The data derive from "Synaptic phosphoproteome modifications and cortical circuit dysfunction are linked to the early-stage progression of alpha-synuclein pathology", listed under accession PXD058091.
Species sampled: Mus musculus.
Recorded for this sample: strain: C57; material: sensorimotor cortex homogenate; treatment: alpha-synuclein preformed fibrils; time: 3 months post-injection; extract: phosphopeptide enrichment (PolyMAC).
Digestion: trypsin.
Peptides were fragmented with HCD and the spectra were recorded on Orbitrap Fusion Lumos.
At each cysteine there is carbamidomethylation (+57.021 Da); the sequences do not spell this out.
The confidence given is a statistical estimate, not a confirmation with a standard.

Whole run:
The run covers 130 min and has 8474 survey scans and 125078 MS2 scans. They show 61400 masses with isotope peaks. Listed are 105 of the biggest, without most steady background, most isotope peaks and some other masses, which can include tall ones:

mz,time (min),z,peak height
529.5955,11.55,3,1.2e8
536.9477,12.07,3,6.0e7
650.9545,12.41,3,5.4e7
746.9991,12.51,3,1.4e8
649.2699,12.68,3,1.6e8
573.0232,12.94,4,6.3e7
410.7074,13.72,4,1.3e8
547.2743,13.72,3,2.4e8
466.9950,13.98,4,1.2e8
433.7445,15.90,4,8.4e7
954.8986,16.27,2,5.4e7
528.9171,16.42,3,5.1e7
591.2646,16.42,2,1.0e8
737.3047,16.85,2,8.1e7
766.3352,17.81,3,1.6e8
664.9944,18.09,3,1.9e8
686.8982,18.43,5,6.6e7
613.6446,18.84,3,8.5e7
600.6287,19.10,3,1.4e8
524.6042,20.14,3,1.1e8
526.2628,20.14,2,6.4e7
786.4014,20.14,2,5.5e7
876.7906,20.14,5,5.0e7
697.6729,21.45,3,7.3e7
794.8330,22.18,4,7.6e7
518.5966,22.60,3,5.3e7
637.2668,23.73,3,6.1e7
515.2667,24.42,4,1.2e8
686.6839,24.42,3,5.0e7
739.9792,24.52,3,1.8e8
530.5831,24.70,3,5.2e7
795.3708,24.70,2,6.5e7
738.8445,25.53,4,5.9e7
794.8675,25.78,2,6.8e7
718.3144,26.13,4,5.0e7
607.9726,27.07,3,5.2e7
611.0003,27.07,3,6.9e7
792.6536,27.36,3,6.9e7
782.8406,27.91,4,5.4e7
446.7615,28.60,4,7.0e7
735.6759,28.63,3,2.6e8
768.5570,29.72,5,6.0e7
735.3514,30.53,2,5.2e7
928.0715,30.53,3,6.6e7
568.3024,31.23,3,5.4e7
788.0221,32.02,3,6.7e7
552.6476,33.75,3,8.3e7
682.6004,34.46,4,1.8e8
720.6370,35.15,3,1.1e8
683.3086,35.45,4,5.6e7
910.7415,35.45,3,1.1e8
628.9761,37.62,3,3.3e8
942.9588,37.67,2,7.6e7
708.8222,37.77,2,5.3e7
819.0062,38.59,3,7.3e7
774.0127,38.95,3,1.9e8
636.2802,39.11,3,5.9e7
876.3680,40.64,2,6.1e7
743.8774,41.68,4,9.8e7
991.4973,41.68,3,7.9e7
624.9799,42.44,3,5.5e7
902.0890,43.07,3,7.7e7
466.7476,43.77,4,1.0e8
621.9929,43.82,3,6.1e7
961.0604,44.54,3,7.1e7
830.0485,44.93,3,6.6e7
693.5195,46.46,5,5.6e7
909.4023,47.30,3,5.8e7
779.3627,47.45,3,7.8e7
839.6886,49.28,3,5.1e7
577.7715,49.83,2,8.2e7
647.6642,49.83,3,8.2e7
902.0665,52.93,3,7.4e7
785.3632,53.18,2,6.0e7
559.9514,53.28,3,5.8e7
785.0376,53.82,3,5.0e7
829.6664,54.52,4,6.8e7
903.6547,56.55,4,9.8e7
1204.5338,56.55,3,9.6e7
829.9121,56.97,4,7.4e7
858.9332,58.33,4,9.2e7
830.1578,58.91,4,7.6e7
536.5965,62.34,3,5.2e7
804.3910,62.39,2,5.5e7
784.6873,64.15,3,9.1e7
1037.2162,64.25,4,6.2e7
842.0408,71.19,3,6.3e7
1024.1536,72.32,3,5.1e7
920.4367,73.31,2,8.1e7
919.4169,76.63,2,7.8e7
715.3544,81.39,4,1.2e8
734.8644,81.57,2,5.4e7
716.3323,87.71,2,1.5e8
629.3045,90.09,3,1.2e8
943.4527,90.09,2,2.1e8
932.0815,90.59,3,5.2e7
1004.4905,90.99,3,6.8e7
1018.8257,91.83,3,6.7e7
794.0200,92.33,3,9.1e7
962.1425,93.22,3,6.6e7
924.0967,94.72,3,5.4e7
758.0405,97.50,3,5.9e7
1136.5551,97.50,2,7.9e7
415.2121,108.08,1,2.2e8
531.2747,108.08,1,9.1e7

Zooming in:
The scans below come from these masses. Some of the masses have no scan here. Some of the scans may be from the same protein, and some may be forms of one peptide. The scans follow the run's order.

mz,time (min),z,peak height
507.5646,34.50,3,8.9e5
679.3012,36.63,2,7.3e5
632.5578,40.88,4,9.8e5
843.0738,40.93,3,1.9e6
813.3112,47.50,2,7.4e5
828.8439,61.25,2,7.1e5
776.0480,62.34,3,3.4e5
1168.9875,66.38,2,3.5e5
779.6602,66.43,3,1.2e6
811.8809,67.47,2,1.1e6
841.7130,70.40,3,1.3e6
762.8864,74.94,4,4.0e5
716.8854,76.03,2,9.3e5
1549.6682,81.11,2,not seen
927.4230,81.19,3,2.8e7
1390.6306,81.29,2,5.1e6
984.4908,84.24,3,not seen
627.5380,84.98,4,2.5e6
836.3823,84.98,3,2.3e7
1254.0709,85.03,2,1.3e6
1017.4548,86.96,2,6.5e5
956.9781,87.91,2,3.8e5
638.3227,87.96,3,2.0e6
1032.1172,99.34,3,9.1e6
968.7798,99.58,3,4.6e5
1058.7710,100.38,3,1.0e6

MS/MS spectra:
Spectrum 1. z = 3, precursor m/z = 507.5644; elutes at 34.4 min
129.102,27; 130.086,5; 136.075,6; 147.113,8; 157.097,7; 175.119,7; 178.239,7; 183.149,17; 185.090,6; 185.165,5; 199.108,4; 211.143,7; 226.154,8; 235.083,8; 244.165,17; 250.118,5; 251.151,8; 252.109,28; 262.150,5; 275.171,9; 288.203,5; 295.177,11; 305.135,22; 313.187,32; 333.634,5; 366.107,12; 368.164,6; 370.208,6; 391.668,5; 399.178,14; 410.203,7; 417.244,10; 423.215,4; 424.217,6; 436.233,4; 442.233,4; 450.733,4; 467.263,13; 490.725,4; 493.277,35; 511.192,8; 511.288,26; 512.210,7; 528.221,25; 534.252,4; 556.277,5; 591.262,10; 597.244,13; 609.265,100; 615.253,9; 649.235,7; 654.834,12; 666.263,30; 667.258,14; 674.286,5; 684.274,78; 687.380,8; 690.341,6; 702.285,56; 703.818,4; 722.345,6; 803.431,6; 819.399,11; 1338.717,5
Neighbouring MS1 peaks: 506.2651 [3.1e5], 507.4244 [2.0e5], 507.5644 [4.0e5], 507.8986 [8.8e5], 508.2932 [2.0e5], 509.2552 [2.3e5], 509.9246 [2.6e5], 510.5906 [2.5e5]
Peak annotations:
* 147.113 = y1
* 244.165 = y2
* 512.210 = y4
* 609.265 = y5
* 305.135 = y5++
* 722.345 = y6
* 819.399 = y7
* 410.203 = y7++
* 703.818 = y12++
* 252.109 = b2
* 399.178 = b3
* 528.221 = b4
* 615.253 = b5
* 702.285 = b6
* 129.102 = y1-H2O
* 130.086 = y1-NH3
* 226.154 = y2-H2O
* 313.187 = y3-H3PO4
* 157.097 = y3-H3PO4++
* 511.288 = y5-H3PO4
* 654.834 = y12-H3PO4++
* 235.083 = b2-NH3
* 511.192 = b4-NH3
* 597.244 = b5-H2O
* 684.274 = b6-H2O
* 674.286 = a6
* 183.149 = int. PL-CO
* 185.090 = int. SP
* 199.108 = int. PT
* 211.143 = int. PL
* 366.107 = int. PTS(ph)
First choice: NHFESSPLPTS(ph)PK
Posterior probability: 98%
Protein: Potassium voltage-gated channel subfamily B member 1 (Kcnb1, Q03717)

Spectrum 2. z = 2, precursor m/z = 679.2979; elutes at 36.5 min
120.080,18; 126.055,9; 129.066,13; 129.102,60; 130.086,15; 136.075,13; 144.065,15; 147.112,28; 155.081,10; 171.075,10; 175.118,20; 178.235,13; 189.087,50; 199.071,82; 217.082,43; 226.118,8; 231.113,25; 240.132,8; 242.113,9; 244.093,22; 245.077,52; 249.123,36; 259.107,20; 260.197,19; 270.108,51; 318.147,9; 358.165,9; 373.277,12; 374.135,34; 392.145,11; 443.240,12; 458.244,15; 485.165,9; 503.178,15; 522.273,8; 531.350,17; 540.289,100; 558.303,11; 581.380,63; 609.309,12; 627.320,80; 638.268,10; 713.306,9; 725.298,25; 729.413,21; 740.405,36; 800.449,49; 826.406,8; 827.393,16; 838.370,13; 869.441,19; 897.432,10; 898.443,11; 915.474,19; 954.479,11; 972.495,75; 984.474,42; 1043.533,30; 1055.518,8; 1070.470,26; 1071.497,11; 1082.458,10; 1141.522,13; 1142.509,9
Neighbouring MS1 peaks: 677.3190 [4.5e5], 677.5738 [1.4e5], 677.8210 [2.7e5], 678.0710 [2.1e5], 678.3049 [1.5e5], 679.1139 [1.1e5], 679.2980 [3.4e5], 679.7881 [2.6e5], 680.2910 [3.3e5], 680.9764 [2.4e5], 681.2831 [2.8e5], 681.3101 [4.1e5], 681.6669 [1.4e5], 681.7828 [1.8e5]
Peak annotations:
* 147.112 = y1
* 260.197 = y2
* 373.277 = y3
* 531.350 = y5
* 827.393 = y7
* 1070.470 = y10
* 1141.522 = y11
* 217.082 = b2
* 129.102 = y1-H2O
* 130.086 = y1-NH3
* 729.413 = y7-H3PO4
* 800.449 = y8-H3PO4
* 915.474 = y9-H3PO4
* 458.244 = y9-H3PO4++
* 972.495 = y10-H3PO4
* 1043.533 = y11-H3PO4
* 522.273 = y11-H3PO4++
* 199.071 = b2-H2O
* 270.108 = b3-H2O
* 189.087 = a2
* 244.093 = int. AGD
First choice: DTAGDAS(ph)ESALLK
Posterior probability: 95%
Protein: Sodium/potassium-transporting ATPase subunit alpha-2 (Atp1a2, Q6PIE5)

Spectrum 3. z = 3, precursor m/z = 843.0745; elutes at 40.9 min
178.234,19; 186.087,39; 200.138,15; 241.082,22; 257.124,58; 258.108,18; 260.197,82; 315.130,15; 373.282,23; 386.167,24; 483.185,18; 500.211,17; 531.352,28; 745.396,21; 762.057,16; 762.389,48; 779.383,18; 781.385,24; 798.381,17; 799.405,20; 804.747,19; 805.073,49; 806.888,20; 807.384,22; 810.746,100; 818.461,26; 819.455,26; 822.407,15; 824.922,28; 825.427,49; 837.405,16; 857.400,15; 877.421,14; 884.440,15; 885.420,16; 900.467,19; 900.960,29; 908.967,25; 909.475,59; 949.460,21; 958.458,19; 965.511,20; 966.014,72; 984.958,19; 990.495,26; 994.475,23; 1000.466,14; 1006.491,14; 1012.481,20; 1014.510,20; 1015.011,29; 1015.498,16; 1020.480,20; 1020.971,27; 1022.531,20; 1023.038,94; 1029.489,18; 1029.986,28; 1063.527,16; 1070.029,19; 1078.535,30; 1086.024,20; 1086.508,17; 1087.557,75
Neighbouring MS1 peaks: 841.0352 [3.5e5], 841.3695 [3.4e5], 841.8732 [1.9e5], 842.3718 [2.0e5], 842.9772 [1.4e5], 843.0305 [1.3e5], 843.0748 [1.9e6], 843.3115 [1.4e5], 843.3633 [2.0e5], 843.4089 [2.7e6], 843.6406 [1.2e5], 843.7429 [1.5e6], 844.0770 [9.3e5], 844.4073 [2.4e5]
Compared with scan 2, this peptide measures about 1169.62 Da heavier. Shared peaks include scan 2's y2, y3 and y5.
Peak annotations:
* 260.197 = y2
* 373.282 = y3
* 531.352 = y5
* 818.461 = y8
* 990.495 = y10
* 824.922 = y16++
* 1014.510 = y19++
* 257.124 = b3
* 386.167 = b4
* 500.211 = b5
* 908.967 = y18-H3PO4++
* 949.460 = y18-NH3++
* 965.511 = y19-H3PO4++
* 1022.531 = y20-H3PO4++
* 483.185 = b5-NH3
* 781.385 = b8-H3PO4
* 885.420 = b18-H3PO4++
* 837.405 = precursor-NH3+++
* 315.130 = int. GQE
* 825.427 = y16++ M+1
* 1015.011 = y19++ M+1
First choice: AGQENIS(ph)VSKRDTAGDASESALLK
Posterior probability: 80%
Other possibilities: AGQENISVS(ph)KRDTAGDASESALLK, probability 5%; AGQENISVSKRDT(ph)AGDASESALLK, probability 5%
Protein: Sodium/potassium-transporting ATPase subunit alpha-2 (Atp1a2, Q6PIE5)

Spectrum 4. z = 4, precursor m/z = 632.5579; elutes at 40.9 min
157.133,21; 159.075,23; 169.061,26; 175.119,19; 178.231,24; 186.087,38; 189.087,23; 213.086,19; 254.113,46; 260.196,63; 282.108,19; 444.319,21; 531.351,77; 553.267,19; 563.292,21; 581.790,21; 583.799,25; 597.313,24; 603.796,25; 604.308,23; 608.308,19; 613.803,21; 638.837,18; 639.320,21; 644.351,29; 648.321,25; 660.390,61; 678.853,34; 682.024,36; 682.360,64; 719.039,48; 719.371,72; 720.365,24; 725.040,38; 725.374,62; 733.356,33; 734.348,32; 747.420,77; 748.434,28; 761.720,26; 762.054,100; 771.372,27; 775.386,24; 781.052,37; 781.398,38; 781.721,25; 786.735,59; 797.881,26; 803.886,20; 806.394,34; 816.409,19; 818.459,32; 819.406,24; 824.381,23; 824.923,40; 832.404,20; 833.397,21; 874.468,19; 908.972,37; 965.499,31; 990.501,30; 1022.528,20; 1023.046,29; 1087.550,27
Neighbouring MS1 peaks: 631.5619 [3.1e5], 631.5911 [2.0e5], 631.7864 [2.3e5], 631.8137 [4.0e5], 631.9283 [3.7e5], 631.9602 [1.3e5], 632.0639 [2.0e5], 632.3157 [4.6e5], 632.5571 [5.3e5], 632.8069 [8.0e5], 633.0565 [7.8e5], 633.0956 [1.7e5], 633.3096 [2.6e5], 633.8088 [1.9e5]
Peak annotations:
* 260.196 = y2
* 444.319 = y4
* 531.351 = y5
* 660.390 = y6
* 747.420 = y7
* 818.459 = y8
* 990.501 = y10
* 581.790 = y12++
* 639.320 = y13++
* 781.398 = y15++
* 824.923 = y16++
* 874.468 = y17++
* 819.406 = y23+++
* 797.881 = b15++
* 816.409 = y16-NH3++
* 908.972 = y18-H3PO4++
* 965.499 = y19-H3PO4++
* 1022.528 = y20-H3PO4++
* 720.365 = b14-H3PO4++
* 806.394 = b16-H3PO4++
First choice: AGQENIS(ph)VSKRDTAGDASESALLK
Posterior probability: 95%
Protein: Sodium/potassium-transporting ATPase subunit alpha-2 (Atp1a2, Q6PIE5)

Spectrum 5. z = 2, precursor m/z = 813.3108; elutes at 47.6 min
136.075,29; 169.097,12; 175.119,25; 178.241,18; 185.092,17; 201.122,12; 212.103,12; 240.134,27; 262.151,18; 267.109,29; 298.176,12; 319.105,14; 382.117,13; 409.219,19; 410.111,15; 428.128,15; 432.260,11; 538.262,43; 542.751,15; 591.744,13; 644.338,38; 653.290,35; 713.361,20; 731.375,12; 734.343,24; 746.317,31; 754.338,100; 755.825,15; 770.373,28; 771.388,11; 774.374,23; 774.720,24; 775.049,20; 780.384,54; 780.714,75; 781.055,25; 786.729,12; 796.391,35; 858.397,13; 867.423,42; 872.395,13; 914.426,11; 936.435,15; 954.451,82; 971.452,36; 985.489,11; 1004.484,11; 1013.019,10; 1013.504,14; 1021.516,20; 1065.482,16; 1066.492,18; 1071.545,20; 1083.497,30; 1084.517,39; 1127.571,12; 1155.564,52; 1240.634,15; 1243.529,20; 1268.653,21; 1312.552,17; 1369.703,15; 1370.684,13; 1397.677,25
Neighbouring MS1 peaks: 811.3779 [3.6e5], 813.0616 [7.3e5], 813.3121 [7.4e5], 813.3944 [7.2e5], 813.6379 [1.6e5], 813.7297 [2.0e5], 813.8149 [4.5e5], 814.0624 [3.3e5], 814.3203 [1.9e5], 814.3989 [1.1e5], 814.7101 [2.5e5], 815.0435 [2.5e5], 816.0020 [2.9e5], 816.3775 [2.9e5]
Peak annotations:
* 175.119 = y1
* 262.151 = y2
* 409.219 = y3
* 538.262 = y4
* 653.290 = y5
* 754.338 = y6
* 867.423 = y7
* 954.451 = y8
* 1083.497 = y9
* 1243.529 = y10
* 936.435 = y8-H2O
* 1065.482 = y9-H2O
* 1312.552 = y11-H3PO4
* 1066.492 = y9-H2O M+1
First choice: QSS(ph)CESITDEFSR
Posterior probability: 65%
Other possibilities: QS(ph)SCESITDEFSR, probability 30%
Protein: A-kinase anchor protein SPHKAP (Sphkap, Q6NSW3)

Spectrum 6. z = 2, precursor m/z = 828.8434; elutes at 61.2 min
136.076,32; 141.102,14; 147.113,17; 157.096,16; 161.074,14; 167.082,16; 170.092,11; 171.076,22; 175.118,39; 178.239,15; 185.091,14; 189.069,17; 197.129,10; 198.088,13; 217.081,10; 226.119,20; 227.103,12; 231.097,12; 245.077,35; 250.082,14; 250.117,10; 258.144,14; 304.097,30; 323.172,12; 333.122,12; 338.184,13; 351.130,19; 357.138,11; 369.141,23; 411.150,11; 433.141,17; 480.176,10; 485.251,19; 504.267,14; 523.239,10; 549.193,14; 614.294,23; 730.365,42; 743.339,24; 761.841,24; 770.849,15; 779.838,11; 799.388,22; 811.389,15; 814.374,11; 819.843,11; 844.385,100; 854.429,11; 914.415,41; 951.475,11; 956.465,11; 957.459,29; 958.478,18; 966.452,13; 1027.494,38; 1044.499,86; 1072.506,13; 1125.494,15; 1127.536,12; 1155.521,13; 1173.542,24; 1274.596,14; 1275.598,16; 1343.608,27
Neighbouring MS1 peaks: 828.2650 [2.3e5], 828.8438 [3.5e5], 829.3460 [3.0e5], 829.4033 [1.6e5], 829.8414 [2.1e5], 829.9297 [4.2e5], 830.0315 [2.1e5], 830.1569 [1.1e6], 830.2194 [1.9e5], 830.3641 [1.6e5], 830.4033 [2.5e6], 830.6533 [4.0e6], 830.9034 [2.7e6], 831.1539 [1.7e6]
Peak annotations:
* 175.118 = y1
* 338.184 = y2
* 485.251 = y3
* 614.294 = y4
* 743.339 = y5
* 844.385 = y6
* 957.459 = y7
* 1044.499 = y8
* 1173.542 = y9
* 1274.596 = y10
* 1155.521 = y9-H2O
* 1343.608 = y11-H2O
* 198.088 = b2-H3PO4
* 819.843 = precursor-H2O++
* 136.076 = immonium Y
* 1275.598 = y10 M+1
First choice: QS(ph)STESITEEFYR
Posterior probability: 50%
Other possibilities: QSS(ph)TESITEEFYR, probability 45%
Protein: A-kinase anchor protein SPHKAP (Sphkap, Q6NSW3)

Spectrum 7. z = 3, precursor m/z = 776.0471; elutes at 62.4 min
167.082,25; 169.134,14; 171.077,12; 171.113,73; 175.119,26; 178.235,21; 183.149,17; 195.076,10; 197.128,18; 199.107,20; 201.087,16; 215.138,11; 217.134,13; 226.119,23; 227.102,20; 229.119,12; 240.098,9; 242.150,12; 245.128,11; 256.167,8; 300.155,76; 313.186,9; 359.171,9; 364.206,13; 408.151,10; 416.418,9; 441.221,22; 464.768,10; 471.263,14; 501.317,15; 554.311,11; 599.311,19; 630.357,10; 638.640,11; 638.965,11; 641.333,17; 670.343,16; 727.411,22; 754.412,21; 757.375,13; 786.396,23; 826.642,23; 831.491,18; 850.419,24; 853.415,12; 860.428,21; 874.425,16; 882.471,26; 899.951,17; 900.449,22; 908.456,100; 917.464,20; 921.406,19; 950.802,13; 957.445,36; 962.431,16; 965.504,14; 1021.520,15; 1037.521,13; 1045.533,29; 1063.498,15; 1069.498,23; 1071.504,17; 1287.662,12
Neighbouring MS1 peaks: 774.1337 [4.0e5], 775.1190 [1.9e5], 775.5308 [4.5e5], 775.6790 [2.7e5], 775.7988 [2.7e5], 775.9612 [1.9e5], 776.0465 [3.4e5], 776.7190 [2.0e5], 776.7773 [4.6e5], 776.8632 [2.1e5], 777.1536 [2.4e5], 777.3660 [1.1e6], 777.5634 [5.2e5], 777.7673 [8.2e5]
Peak annotations:
* 175.119 = y1
* 441.221 = y3
* 554.311 = y4
* 641.333 = y5
* 754.412 = y6
* 882.471 = y7
* 1045.533 = y8
* 1287.662 = y10
* 957.445 = y15++
* 171.113 = b2
* 300.155 = b3
* 786.396 = y13-H3PO4++
* 908.456 = y15-H3PO4++
* 1069.498 = y17-H2O++
* 359.171 = int. PFN
First choice: VAEIPFNS(ph)TNKYQLSIHER
Posterior probability: 65%
Other possibilities: VAEIPFNST(ph)NKYQLSIHER, probability 30%
Protein: Sodium/potassium-transporting ATPase subunit alpha-2 (Atp1a2, Q6PIE5)

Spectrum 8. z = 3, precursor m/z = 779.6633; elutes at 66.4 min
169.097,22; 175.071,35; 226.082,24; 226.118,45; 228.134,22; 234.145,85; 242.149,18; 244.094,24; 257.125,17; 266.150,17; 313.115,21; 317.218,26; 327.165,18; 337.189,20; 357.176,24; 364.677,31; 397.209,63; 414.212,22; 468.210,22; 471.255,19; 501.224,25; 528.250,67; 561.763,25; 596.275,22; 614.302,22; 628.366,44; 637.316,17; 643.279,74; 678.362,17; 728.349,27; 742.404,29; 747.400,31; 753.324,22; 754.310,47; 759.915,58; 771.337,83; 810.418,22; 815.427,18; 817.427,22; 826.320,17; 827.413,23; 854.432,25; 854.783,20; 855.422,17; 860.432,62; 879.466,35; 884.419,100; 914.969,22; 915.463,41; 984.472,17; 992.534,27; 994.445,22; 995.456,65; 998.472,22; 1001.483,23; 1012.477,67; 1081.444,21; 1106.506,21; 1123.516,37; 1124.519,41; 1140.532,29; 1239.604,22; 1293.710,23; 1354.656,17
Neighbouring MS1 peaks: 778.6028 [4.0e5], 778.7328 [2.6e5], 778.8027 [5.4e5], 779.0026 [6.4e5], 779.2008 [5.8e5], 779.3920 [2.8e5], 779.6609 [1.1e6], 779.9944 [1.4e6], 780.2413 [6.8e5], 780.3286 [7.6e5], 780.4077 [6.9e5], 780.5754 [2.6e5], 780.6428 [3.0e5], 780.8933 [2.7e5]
Peak annotations:
* 234.145 = y2
* 397.209 = y3
* 528.250 = y4
* 643.279 = y5
* 771.337 = y6
* 884.419 = y7
* 1012.477 = y8
* 1140.532 = y9
* 1239.604 = y10
* 175.071 = b2
* 753.324 = y6-H2O
* 754.310 = y6-NH3
* 995.456 = y8-NH3
* 1123.516 = y9-NH3
* 561.763 = y9-H2O++
* 244.094 = b3-H3PO4
* 226.118 = int. PQ
* 228.134 = int. LN
* 242.149 = int. QL
* 257.125 = int. QQ
* 357.176 = int. LQD
* 1124.519 = y9-NH3 M+1
First choice: SSS(ph)S(ph)PQHLNVQQLQDMYSK
Posterior probability: 85%
Other possibilities: SS(ph)SS(ph)PQHLNVQQLQDMYSK, probability 10%; S(ph)SSS(ph)PQHLNVQQLQDMYSK, probability 5%
Protein: Potassium voltage-gated channel subfamily B member 1 (Kcnb1, Q03717)

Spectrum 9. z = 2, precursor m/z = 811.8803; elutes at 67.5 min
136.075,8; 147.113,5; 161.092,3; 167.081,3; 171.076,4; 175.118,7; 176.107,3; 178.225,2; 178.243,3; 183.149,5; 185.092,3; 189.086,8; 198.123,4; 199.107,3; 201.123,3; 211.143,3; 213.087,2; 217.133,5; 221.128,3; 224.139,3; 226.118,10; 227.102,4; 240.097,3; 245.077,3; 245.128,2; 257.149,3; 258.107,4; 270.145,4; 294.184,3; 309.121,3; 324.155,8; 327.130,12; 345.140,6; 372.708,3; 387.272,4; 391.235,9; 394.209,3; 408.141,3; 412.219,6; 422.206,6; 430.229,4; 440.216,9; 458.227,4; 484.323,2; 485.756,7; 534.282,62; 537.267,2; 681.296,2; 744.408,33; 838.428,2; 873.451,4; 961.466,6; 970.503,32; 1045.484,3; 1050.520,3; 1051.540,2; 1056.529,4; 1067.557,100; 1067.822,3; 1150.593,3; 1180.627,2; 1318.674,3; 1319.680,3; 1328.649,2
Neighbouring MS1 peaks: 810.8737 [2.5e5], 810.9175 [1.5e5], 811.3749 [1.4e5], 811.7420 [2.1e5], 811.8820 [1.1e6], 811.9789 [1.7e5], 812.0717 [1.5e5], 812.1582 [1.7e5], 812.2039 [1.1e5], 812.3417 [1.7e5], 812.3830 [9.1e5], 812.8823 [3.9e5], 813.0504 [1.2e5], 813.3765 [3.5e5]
Peak annotations:
* 175.118 = y1
* 387.272 = y3
* 744.408 = y6
* 873.451 = y7
* 970.503 = y8
* 485.756 = y8++
* 1067.557 = y9
* 534.282 = y9++
* 189.086 = b2
* 171.076 = b2-H2O
* 258.107 = b3-H3PO4
* 345.140 = b4-H3PO4
* 458.227 = b5-H3PO4
* 161.092 = a2
* 183.149 = int. LP-CO
* 199.107 = int. PE-CO
* 201.123 = int. SL
* 211.143 = int. LP
* 227.102 = int. PE
* 324.155 = int. PPE
* 681.296 = int. PPEPME
First choice: STS(ph)SLPPEPMEIVR
Posterior probability: 55%
Other possibilities: STSS(ph)LPPEPMEIVR, probability 35%; S(ph)TSSLPPEPMEIVR, probability 5%
Protein: Potassium voltage-gated channel subfamily B member 1 (Kcnb1, Q03717)

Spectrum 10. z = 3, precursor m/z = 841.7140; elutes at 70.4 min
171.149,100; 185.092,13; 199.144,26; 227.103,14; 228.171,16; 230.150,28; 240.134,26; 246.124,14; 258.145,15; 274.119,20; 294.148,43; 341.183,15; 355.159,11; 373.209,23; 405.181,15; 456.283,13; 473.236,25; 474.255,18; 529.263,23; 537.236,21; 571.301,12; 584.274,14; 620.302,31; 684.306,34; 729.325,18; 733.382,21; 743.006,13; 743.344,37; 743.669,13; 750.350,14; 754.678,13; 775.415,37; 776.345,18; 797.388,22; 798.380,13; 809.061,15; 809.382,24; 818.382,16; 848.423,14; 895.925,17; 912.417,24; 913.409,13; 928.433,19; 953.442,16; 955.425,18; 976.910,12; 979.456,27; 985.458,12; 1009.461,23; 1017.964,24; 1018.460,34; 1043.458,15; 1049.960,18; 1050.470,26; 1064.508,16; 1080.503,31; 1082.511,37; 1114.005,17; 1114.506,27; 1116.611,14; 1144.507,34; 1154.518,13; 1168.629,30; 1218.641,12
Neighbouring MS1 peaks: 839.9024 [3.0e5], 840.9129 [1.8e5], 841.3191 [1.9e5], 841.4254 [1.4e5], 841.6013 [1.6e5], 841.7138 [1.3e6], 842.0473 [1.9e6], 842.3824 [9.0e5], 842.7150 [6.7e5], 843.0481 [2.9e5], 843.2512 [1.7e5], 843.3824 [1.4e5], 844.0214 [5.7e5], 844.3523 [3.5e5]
Peak annotations:
* 294.148 = y2
* 537.236 = y4
* 684.306 = y5
* 797.388 = y6
* 912.417 = y7
* 1043.458 = y8
* 1144.507 = y9
* 976.910 = y16++
* 199.144 = b2
* 456.283 = b4
* 571.301 = b5
* 230.150 = y2-CH4SO
* 405.181 = y3-H2O
* 473.236 = y4-CH4SO
* 620.302 = y5-CH4SO
* 979.456 = y8-CH4SO
* 1080.503 = y9-CH4SO
* 1049.960 = y18-H3PO4++
* 1114.005 = y19-H3PO4++
* 171.149 = a2
* 809.061 = precursor-H3PO4+++
* 1050.470 = y18-H3PO4++ M+1
* 1114.506 = y19-H3PO4++ M+1
First choice: VVKEDGVMS(ph)PEKTMDIFNEM(ox)K
Posterior probability: 98%
Protein: Reticulon-4 (Rtn4, Q99P72)

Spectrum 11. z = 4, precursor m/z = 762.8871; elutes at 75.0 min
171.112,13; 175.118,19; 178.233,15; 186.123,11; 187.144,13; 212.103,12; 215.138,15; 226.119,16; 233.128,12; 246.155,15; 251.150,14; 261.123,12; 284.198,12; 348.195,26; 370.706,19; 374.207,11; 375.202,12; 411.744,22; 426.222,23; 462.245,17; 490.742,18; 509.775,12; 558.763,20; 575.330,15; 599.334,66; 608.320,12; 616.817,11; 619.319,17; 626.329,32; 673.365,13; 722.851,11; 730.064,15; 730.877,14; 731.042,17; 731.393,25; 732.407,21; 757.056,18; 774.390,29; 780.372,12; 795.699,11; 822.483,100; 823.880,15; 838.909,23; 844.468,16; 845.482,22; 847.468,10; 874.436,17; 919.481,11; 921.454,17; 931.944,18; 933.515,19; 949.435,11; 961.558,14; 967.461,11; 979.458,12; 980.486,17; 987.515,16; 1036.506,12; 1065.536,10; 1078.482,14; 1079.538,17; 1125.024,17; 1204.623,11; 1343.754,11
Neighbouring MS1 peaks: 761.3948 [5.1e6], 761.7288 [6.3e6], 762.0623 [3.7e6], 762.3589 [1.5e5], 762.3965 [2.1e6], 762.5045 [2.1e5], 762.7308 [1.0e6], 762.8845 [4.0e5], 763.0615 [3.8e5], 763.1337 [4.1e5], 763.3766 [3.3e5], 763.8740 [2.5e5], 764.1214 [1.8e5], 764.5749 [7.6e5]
Peak annotations:
* 822.483 = y7
* 411.744 = y7++
* 933.515 = y8-NH3
* 626.329 = b6-H3PO4
* 426.222 = b8-H3PO4++
* 980.486 = b9-H3PO4
* 490.742 = b9-H3PO4++
* 1079.538 = b10-H3PO4
* 967.461 = b17-H2O++
* 374.207 = int. PYL
* 462.245 = int. PNLH
* 575.330 = int. PNLHI
First choice: ERLSAS(ph)PQEVGKPYLESFQPNLHITK
Posterior probability: 45%
Other possibilities: ERLS(ph)ASPQEVGKPYLESFQPNLHITK, probability 10%
Protein: Reticulon-4 (Rtn4, Q99P72), if the peptide is right

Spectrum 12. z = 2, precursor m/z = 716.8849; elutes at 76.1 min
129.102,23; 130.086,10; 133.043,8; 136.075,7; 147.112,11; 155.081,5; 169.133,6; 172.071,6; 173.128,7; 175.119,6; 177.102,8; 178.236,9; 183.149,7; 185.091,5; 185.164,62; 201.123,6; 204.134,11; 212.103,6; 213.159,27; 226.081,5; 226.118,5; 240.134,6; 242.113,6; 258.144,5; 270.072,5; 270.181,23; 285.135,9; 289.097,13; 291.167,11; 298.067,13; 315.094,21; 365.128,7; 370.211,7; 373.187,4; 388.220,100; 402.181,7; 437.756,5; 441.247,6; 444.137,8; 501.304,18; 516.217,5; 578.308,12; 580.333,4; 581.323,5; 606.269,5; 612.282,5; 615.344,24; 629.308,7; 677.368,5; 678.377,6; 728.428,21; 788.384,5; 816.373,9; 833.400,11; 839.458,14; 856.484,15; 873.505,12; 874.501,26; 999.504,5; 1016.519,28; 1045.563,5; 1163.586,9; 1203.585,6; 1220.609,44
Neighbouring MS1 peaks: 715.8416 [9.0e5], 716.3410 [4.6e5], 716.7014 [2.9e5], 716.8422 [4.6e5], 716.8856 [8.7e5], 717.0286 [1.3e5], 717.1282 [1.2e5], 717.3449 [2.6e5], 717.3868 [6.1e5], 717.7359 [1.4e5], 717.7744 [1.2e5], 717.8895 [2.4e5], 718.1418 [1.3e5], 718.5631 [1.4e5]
Peak annotations:
* 147.112 = y1
* 204.134 = y2
* 291.167 = y3
* 388.220 = y4
* 501.304 = y5
* 615.344 = y6
* 728.428 = y7
* 856.484 = y8
* 1016.519 = y9
* 1163.586 = y10
* 1220.609 = y11
* 213.159 = b2
* 270.181 = b3
* 129.102 = y1-H2O
* 130.086 = y1-NH3
* 370.211 = y4-H2O
* 839.458 = y8-NH3
* 1203.585 = y11-NH3
* 185.164 = a2
* 185.091 = int. PS
* 242.113 = int. PSG
* 289.097 = int. CQ
* 365.128 = int. GFC
* 402.181 = int. CQL
* 133.043 = immonium C(cam)
First choice: VLGFCQLNLPSGK
Posterior probability: 99%
Protein: Sodium/potassium-transporting ATPase subunit alpha-2 (Atp1a2, Q6PIE5)

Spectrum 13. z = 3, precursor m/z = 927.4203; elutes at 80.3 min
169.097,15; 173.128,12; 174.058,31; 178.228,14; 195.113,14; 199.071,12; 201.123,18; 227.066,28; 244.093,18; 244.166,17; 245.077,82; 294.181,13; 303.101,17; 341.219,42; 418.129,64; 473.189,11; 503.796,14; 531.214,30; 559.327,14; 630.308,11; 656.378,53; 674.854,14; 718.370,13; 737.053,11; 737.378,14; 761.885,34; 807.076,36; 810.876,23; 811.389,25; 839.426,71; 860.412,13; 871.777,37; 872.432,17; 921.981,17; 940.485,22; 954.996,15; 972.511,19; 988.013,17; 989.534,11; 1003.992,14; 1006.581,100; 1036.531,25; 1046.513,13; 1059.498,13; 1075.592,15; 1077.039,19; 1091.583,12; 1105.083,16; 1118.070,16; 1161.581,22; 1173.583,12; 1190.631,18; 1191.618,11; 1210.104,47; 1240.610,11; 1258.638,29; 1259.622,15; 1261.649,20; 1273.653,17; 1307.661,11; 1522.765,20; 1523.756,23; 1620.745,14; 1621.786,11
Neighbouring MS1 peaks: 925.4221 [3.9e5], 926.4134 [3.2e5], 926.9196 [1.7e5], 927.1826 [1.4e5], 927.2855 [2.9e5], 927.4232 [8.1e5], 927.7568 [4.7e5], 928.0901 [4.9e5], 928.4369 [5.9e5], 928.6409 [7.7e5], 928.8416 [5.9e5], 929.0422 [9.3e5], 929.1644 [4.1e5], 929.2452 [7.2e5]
Peak annotations:
* 294.181 = y2
* 559.327 = y5
* 656.378 = y6
* 1006.581 = y9
* 503.796 = y9++
* 1173.583 = y10
* 1620.745 = y15
* 810.876 = y15++
* 860.412 = y16++
* 1003.992 = y19++
* 174.058 = b1
* 303.101 = b2
* 418.129 = b3
* 531.214 = b4
* 1190.631 = y11-H3PO4
* 674.854 = y13-H3PO4++
* 718.370 = y14-H3PO4++
* 1522.765 = y15-H3PO4
* 761.885 = y15-H3PO4++
* 954.996 = y19-H3PO4++
* 1059.498 = y20-NH3++
* 473.189 = int. EDID
* 1523.756 = y15-H3PO4 M+1
First choice: (ac)-MEDIDQSSLVSSSADS(ph)PPRPPPAFK
Posterior probability: 98%
Protein: Reticulon-4 (Rtn4, Q99P72)

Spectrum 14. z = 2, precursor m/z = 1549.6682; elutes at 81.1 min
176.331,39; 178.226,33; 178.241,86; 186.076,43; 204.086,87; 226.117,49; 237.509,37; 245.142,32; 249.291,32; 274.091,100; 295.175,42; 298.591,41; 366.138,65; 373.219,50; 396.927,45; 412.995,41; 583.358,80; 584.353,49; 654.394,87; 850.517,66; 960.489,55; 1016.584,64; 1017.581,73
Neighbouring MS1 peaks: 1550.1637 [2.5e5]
Peak annotations:
* 373.219 = y3
* 583.358 = y5
* 654.394 = y6
* 850.517 = y8
* 1016.584 = y10-H3PO4
* 1017.581 = y10-H3PO4 M+1
First choice: EMAPQSQPQEELEMGS(ph)MPS(ph)PVAPLPTR via the M+1 peak
Posterior probability: 55%
Other possibilities: EMAPQS(ph)QPQEELEMGSMPS(ph)PVAPLPTR via the M+1 peak, probability 5%
Protein: Potassium voltage-gated channel subfamily B member 1 (Kcnb1, Q03717), if the peptide is right

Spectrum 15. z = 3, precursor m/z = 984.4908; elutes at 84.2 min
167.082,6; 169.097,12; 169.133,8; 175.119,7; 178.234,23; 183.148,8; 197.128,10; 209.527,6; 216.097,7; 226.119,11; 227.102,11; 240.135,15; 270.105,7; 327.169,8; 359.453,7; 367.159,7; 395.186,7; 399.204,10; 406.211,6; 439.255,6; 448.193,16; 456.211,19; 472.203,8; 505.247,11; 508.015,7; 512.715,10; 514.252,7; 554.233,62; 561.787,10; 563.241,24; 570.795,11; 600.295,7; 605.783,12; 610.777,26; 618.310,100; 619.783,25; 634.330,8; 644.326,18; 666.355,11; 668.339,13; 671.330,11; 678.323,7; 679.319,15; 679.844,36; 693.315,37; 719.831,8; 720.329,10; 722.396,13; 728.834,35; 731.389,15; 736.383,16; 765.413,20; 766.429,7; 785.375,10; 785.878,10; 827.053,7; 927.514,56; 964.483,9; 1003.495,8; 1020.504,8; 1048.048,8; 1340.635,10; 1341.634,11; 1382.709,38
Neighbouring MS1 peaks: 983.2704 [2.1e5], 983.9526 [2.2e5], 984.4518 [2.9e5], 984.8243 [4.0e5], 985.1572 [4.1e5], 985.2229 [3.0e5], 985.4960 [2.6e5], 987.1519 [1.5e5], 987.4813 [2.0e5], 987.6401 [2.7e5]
Peak annotations:
* 618.310 = y6
* 731.389 = y7
* 927.514 = y9
* 1382.709 = y14
* 448.193 = b8++
* 512.715 = b9++
* 563.241 = b10++
* 619.783 = b11++
* 693.315 = b12++
* 728.834 = b13++
* 785.375 = b14++
* 600.295 = y6-H2O
* 634.330 = y13-H2O++
* 439.255 = b4-H3PO4
* 399.204 = b8-H3PO4++
* 514.252 = b10-H3PO4++
* 554.233 = b10-H2O++
* 570.795 = b11-H3PO4++
* 610.777 = b11-H2O++
* 644.326 = b12-H3PO4++
* 679.844 = b13-H3PO4++
* 719.831 = b13-H2O++
* 736.383 = b14-H3PO4++
* 169.097 = int. PA
* 169.133 = int. PV-CO
* 197.128 = int. PV
* 227.102 = int. EP
* 240.135 = int. PAA
* 327.169 = int. PAAS
* 456.211 = int. PAASE
* 472.203 = int. PSSAE
* 720.329 = b13-H2O++ M+1
* 785.878 = b14++ M+1
First choice: RRGS(ph)GSVDETLFALPAASEPVIPSSAEK
Posterior probability: 50%
Other possibilities: RRGSGS(ph)VDETLFALPAASEPVIPSSAEK, probability 40%
Protein: Reticulon-4 (Rtn4, Q99P72)

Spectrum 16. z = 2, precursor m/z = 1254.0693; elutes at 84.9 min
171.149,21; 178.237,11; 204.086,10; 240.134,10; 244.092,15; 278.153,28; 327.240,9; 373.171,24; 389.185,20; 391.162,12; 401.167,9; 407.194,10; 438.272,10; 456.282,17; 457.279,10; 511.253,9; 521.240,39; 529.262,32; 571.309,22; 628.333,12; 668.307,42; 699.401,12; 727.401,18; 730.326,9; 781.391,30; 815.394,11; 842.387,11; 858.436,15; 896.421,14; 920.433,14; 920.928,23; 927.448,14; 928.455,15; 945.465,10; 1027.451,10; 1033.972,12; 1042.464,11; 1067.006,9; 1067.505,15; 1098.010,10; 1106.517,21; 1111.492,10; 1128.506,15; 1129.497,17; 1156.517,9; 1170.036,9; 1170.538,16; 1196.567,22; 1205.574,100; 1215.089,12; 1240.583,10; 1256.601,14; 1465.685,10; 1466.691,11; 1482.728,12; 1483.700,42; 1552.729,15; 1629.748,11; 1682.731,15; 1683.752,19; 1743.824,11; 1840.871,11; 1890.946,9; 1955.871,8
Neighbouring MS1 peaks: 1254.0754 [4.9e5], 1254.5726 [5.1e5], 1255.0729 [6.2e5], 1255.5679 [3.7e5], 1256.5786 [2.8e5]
Compared with scan 10, the neutral mass is about 16.00 Da lighter. Shared peaks include that scan's b4 and b5. Moved by the same mass: scan 10's y2 to 278.153, y4 to 521.240, y5 to 668.307, y6 to 781.391, y7 to 896.421.
Peak annotations:
* 278.153 = y2
* 407.194 = y3
* 521.240 = y4
* 668.307 = y5
* 781.391 = y6
* 896.421 = y7
* 1027.451 = y8
* 1128.506 = y9
* 1256.601 = y10
* 327.240 = b3
* 456.282 = b4
* 571.309 = b5
* 628.333 = b6
* 727.401 = b7
* 858.436 = b8
* 389.185 = y3-H2O
* 438.272 = b4-H2O
* 1042.464 = b18-NH3++
* 171.149 = a2
* 699.401 = a7
* 373.171 = int. KED
* 391.162 = int. FNE
* 401.167 = int. EDGV
First choice: VVKEDGVMS(ph)PEKTMDIFNEMK
Posterior probability: 99%
Protein: Reticulon-4 (Rtn4, Q99P72)

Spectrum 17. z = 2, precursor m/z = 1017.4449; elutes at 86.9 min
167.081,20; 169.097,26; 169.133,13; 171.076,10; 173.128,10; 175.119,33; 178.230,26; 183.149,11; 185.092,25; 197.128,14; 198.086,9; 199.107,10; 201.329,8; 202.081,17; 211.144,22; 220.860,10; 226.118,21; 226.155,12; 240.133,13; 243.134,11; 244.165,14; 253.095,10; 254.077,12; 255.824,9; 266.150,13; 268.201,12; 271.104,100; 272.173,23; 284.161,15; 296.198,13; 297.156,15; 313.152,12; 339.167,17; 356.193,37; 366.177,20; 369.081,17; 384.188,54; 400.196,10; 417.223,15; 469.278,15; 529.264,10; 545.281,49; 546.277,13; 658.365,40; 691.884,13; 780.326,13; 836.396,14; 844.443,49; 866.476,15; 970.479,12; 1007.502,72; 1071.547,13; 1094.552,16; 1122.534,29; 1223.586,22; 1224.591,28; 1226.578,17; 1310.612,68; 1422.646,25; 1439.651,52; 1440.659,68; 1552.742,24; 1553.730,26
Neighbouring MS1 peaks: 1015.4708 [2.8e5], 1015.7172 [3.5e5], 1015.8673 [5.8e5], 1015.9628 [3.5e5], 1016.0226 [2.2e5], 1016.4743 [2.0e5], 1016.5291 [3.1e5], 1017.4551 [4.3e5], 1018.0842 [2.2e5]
Peak annotations:
* 175.119 = y1
* 417.223 = y3
* 545.281 = y4
* 658.365 = y5
* 844.443 = y6
* 1007.502 = y7
* 1122.534 = y8
* 1223.586 = y9
* 1310.612 = y10
* 1439.651 = y11
* 1552.742 = y12
* 202.081 = b2
* 369.081 = b3
* 400.196 = y3-NH3
* 271.104 = b3-H3PO4
* 384.188 = b4-H3PO4
* 243.134 = int. LE
* 356.193 = int. LQN
* 1224.591 = y9 M+1
* 1440.659 = y11 M+1
First choice: SNS(ph)LLESTDYWLQNQR
Posterior probability: 85%
Protein: A-kinase anchor protein SPHKAP (Sphkap, Q6NSW3)

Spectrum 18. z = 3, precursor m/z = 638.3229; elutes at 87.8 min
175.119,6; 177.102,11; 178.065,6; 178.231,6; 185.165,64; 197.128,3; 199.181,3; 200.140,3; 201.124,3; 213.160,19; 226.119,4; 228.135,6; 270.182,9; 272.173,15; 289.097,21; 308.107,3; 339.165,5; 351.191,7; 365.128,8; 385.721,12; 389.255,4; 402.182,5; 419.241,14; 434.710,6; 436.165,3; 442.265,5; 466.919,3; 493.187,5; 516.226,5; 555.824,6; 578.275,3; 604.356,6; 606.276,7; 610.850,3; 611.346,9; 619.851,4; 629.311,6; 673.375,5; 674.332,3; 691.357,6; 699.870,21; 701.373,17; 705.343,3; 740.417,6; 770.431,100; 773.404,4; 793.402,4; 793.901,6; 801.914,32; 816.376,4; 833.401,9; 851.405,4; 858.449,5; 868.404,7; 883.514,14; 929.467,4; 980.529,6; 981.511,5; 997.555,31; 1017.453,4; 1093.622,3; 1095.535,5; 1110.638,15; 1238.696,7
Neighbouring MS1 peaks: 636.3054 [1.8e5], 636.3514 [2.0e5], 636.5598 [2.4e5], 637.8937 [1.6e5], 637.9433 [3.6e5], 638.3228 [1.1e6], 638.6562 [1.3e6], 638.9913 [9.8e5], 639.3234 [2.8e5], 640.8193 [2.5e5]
Relative to scan 12, this peptide measures about 480.19 Da heavier. Recurring here: that scan's b2 and b3. Moved by the same mass: scan 12's y4 to 868.404 (y7 here), y6 to 1095.535 (y9 here).
Peak annotations:
* 175.119 = y1
* 272.173 = y2
* 419.241 = y3
* 604.356 = y5
* 868.404 = y7
* 434.710 = y7++
* 1095.535 = y9
* 213.160 = b2
* 270.182 = b3
* 705.343 = b6
* 673.375 = y6-H3PO4
* 770.431 = y7-H3PO4
* 385.721 = y7-H3PO4++
* 883.514 = y8-H3PO4
* 442.265 = y8-H3PO4++
* 997.555 = y9-H3PO4
* 1110.638 = y10-H3PO4
* 555.824 = y10-H3PO4++
* 1238.696 = y11-H3PO4
* 619.851 = y11-H3PO4++
* 699.870 = y12-H3PO4++
* 773.404 = y13-H3PO4++
* 801.914 = y14-H3PO4++
* 858.449 = y15-H3PO4++
* 185.165 = a2
* 200.140 = int. LN-CO
* 228.135 = int. LN
* 289.097 = int. CQ
* 308.107 = int. FC
* 365.128 = int. GFC
* 402.182 = int. CQL
* 436.165 = int. FCQ
* 493.187 = int. GFCQ
* 516.226 = int. CQLN
First choice: VLGFCQLNLPS(ph)GKFPR
Posterior probability: 99%
Protein: Sodium/potassium-transporting ATPase subunit alpha-2 (Atp1a2, Q6PIE5)

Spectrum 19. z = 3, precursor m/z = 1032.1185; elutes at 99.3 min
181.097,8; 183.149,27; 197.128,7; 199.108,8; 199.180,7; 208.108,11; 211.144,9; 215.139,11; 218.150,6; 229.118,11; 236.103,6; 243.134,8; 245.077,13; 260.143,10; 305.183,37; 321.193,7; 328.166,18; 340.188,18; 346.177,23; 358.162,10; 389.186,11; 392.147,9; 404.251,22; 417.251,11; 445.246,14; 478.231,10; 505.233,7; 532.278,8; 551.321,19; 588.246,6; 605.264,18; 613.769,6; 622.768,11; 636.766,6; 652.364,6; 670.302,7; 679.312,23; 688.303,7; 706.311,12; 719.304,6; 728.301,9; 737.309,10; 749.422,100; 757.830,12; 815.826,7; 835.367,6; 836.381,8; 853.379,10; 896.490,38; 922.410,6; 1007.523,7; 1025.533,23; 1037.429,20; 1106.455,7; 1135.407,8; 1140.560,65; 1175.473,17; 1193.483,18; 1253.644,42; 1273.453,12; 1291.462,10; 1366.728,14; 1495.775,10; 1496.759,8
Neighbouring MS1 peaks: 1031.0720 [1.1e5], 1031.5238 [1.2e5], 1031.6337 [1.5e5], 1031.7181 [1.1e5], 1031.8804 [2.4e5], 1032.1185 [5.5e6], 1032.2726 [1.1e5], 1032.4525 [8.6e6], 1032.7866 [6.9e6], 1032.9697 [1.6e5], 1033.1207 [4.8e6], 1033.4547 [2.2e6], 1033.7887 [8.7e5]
Peak annotations:
* 218.150 = y2
* 305.183 = y3
* 404.251 = y4
* 551.321 = y5
* 652.364 = y6
* 749.422 = y7
* 896.490 = y8
* 1025.533 = y9
* 1140.560 = y10
* 1253.644 = y11
* 1366.728 = y12
* 1495.775 = y13
* 260.143 = b2
* 389.186 = b3
* 605.264 = b5
* 706.311 = b6
* 853.379 = b7
* 1135.407 = b9
* 1007.523 = y9-H2O
* 688.303 = b6-H2O
* 835.367 = b7-H2O
* 1037.429 = b9-H3PO4
* 1291.462 = b11-H3PO4
* 815.826 = b14-H3PO4++
* 181.097 = int. PT-H2O
* 183.149 = int. PI-CO
* 199.108 = int. PT
* 211.144 = int. PI
* 215.139 = int. IE-CO
* 229.118 = int. ID
* 243.134 = int. IE
* 245.077 = int. DE
* 328.166 = int. FPT-H2O
* 340.188 = int. PIE
* 346.177 = int. FPT
* 358.162 = int. IDE
* 392.147 = int. DEF
* 445.246 = int. PTFV
* 505.233 = int. IDEF
* 532.278 = int. PTFVS
First choice: MKESETFS(ph)DSS(ph)PIEIIDEFPTFVSAK
Posterior probability: 75%
Other possibilities: MKESETFS(ph)DS(ph)SPIEIIDEFPTFVSAK, probability 15%; MKESETFSDS(ph)S(ph)PIEIIDEFPTFVSAK, probability 5%
Protein: Reticulon-4 (Rtn4, Q99P72)

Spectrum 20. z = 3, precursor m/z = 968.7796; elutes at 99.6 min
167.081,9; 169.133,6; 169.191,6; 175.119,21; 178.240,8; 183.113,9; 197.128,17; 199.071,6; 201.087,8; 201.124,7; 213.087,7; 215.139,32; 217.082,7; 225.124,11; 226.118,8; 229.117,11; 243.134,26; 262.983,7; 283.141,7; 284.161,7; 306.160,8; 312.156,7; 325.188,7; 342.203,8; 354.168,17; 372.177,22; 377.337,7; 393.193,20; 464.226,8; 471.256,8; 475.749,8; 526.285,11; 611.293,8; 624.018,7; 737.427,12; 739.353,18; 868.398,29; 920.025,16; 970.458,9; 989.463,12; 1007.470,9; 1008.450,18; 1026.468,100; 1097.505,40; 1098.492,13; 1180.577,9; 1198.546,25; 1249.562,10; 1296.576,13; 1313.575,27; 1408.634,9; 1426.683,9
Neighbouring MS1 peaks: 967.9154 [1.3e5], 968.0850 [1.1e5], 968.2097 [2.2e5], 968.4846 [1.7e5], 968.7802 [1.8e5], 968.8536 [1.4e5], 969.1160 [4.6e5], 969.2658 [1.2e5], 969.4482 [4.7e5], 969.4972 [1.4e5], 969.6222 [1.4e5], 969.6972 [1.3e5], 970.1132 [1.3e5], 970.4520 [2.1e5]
Peak annotations:
* 175.119 = y1
* 306.160 = y2
* 393.193 = y3
* 464.226 = y4
* 611.293 = y5
* 739.353 = y6
* 868.398 = y7
* 1026.468 = y9
* 1097.505 = y10
* 1198.546 = y11
* 1313.575 = y12
* 1426.683 = y13
* 243.134 = b2
* 372.177 = b3
* 1008.450 = y9-H2O
* 1408.634 = y13-H2O
* 225.124 = b2-H2O
* 354.168 = b3-H2O
* 215.139 = a2
* 199.071 = int. DT-H2O
* 201.124 = int. EV-CO
* 217.082 = int. DT
* 229.117 = int. EV
* 284.161 = int. PSV
* 342.203 = int. IEV
* 526.285 = int. PSVLE
First choice: EIEVDSS(ph)PSVLEILDTAGTEQFASMR
Posterior probability: 65%
Other possibilities: EIEVDS(ph)SPSVLEILDTAGTEQFASMR, probability 20%; EIEVDSSPS(ph)VLEILDTAGTEQFASMR, probability 15%
Protein: Ras-related protein Rap-2a (Rap2a, Q80ZJ1) (or a close relative)

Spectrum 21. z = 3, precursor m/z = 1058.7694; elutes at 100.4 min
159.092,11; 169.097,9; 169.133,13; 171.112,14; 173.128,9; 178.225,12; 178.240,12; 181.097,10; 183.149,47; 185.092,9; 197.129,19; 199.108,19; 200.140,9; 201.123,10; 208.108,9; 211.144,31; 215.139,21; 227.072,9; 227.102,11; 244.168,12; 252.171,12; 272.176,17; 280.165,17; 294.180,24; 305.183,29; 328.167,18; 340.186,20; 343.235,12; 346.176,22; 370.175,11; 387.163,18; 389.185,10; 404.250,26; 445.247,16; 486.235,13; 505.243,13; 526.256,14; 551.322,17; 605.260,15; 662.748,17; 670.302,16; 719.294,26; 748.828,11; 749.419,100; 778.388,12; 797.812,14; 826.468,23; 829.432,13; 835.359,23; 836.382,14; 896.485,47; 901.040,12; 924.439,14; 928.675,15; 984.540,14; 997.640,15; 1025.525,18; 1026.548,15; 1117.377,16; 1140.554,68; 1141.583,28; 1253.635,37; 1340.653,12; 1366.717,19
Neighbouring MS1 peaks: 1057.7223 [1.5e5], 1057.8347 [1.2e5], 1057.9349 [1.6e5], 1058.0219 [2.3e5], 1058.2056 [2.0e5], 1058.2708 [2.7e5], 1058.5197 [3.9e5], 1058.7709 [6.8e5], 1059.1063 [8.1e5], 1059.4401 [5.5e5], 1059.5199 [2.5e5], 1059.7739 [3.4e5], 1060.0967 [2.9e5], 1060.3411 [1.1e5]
Peak annotations:
* 305.183 = y3
* 404.250 = y4
* 551.322 = y5
* 749.419 = y7
* 896.485 = y8
* 1025.525 = y9
* 1140.554 = y10
* 1253.635 = y11
* 1366.717 = y12
* 389.185 = b3
* 605.260 = b5
* 200.140 = y2-H2O
* 201.123 = y2-NH3
* 835.359 = b7-H3PO4
* 1117.377 = b9-H3PO4
* 328.167 = int. FPT-H2O
* 340.186 = int. PIE
* 346.176 = int. FPT
* 445.247 = int. PTFV
First choice: MKESET(ph)FS(ph)DSS(ph)PIEIIDEFPTFVSAK
Posterior probability: 40%
Other possibilities: MKESET(ph)FSDS(ph)S(ph)PIEIIDEFPTFVSAK, probability 20%; MKESETFS(ph)DS(ph)S(ph)PIEIIDEFPTFVSAK, probability 10%; MKESET(ph)FS(ph)DS(ph)SPIEIIDEFPTFVSAK, probability 10%
Protein: Reticulon-4 (Rtn4, Q99P72)

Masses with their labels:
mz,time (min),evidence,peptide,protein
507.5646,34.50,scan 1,NHFESSPLPTS(ph)PK,Kcnb1
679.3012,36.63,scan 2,DTAGDAS(ph)ESALLK,Atp1a2
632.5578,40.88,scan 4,AGQENIS(ph)VSKRDTAGDASESALLK,Atp1a2
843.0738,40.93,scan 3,AGQENIS(ph)VSKRDTAGDASESALLK (site uncertain),Atp1a2
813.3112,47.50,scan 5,QSS(ph)CESITDEFSR (site uncertain),Sphkap
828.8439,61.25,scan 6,QS(ph)STESITEEFYR (site uncertain),Sphkap
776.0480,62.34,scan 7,VAEIPFNS(ph)TNKYQLSIHER (site uncertain),Atp1a2
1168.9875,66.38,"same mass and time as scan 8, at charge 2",SSS(ph)S(ph)PQHLNVQQLQDMYSK (site uncertain),Kcnb1
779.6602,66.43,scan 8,SSS(ph)S(ph)PQHLNVQQLQDMYSK (site uncertain),Kcnb1
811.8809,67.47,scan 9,STS(ph)SLPPEPMEIVR (site uncertain),Kcnb1
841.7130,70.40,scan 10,VVKEDGVMS(ph)PEKTMDIFNEM(ox)K,Rtn4
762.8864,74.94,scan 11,ERLSAS(ph)PQEVGKPYLESFQPNLHITK (only a guess),"Rtn4, if the peptide is right"
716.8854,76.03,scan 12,VLGFCQLNLPSGK,Atp1a2
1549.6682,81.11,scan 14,EMAPQSQPQEELEMGS(ph)MPS(ph)PVAPLPTR via the M+1 peak (uncertain),"Kcnb1, if the peptide is right"
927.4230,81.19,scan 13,(ac)-MEDIDQSSLVSSSADS(ph)PPRPPPAFK,Rtn4
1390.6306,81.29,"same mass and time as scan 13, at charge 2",(ac)-MEDIDQSSLVSSSADS(ph)PPRPPPAFK,Rtn4
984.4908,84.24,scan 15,RRGS(ph)GSVDETLFALPAASEPVIPSSAEK (site uncertain),Rtn4
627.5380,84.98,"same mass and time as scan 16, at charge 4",VVKEDGVMS(ph)PEKTMDIFNEMK,Rtn4
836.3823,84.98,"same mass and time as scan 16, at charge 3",VVKEDGVMS(ph)PEKTMDIFNEMK,Rtn4
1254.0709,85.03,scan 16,VVKEDGVMS(ph)PEKTMDIFNEMK,Rtn4
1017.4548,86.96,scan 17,SNS(ph)LLESTDYWLQNQR,Sphkap
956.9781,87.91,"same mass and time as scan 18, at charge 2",VLGFCQLNLPS(ph)GKFPR,Atp1a2
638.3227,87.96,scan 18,VLGFCQLNLPS(ph)GKFPR,Atp1a2
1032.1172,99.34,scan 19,MKESETFS(ph)DSS(ph)PIEIIDEFPTFVSAK (site uncertain),Rtn4
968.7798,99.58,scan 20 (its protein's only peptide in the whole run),EIEVDSS(ph)PSVLEILDTAGTEQFASMR (site uncertain),Rap2a (or a close relative) (rests on one peptide)
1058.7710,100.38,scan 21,MKESET(ph)FS(ph)DSS(ph)PIEIIDEFPTFVSAK (site uncertain),Rtn4

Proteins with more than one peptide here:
- Scans 1, 8 and 9: 3 peptides of Potassium voltage-gated channel subfamily B member 1 (Kcnb1, Q03717). These scans cover residues 12-25, 517-535 and 794-806 of its 857 residues. Scan 14 may belong here too.
- Scans 2, 3, 4, 7, 12 and 18: 5 peptides of Sodium/potassium-transporting ATPase subunit alpha-2 (Atp1a2, Q6PIE5). These scans cover residues 433-456, 475-493 and 549-564 of its 1020 residues.
- Scans 5, 6 and 17: 3 peptides of A-kinase anchor protein SPHKAP (Sphkap, Q6NSW3). These scans cover residues 48-63, 1104-1116 and 1169-1181 of its 1687 residues.
- Scans 10, 13, 15, 16, 19 and 21: 4 peptides of Reticulon-4 (Rtn4, Q99P72). These scans cover residues 1-25, 162-189, 336-356 and 829-854 of its 1162 residues. Scan 11 may belong here too.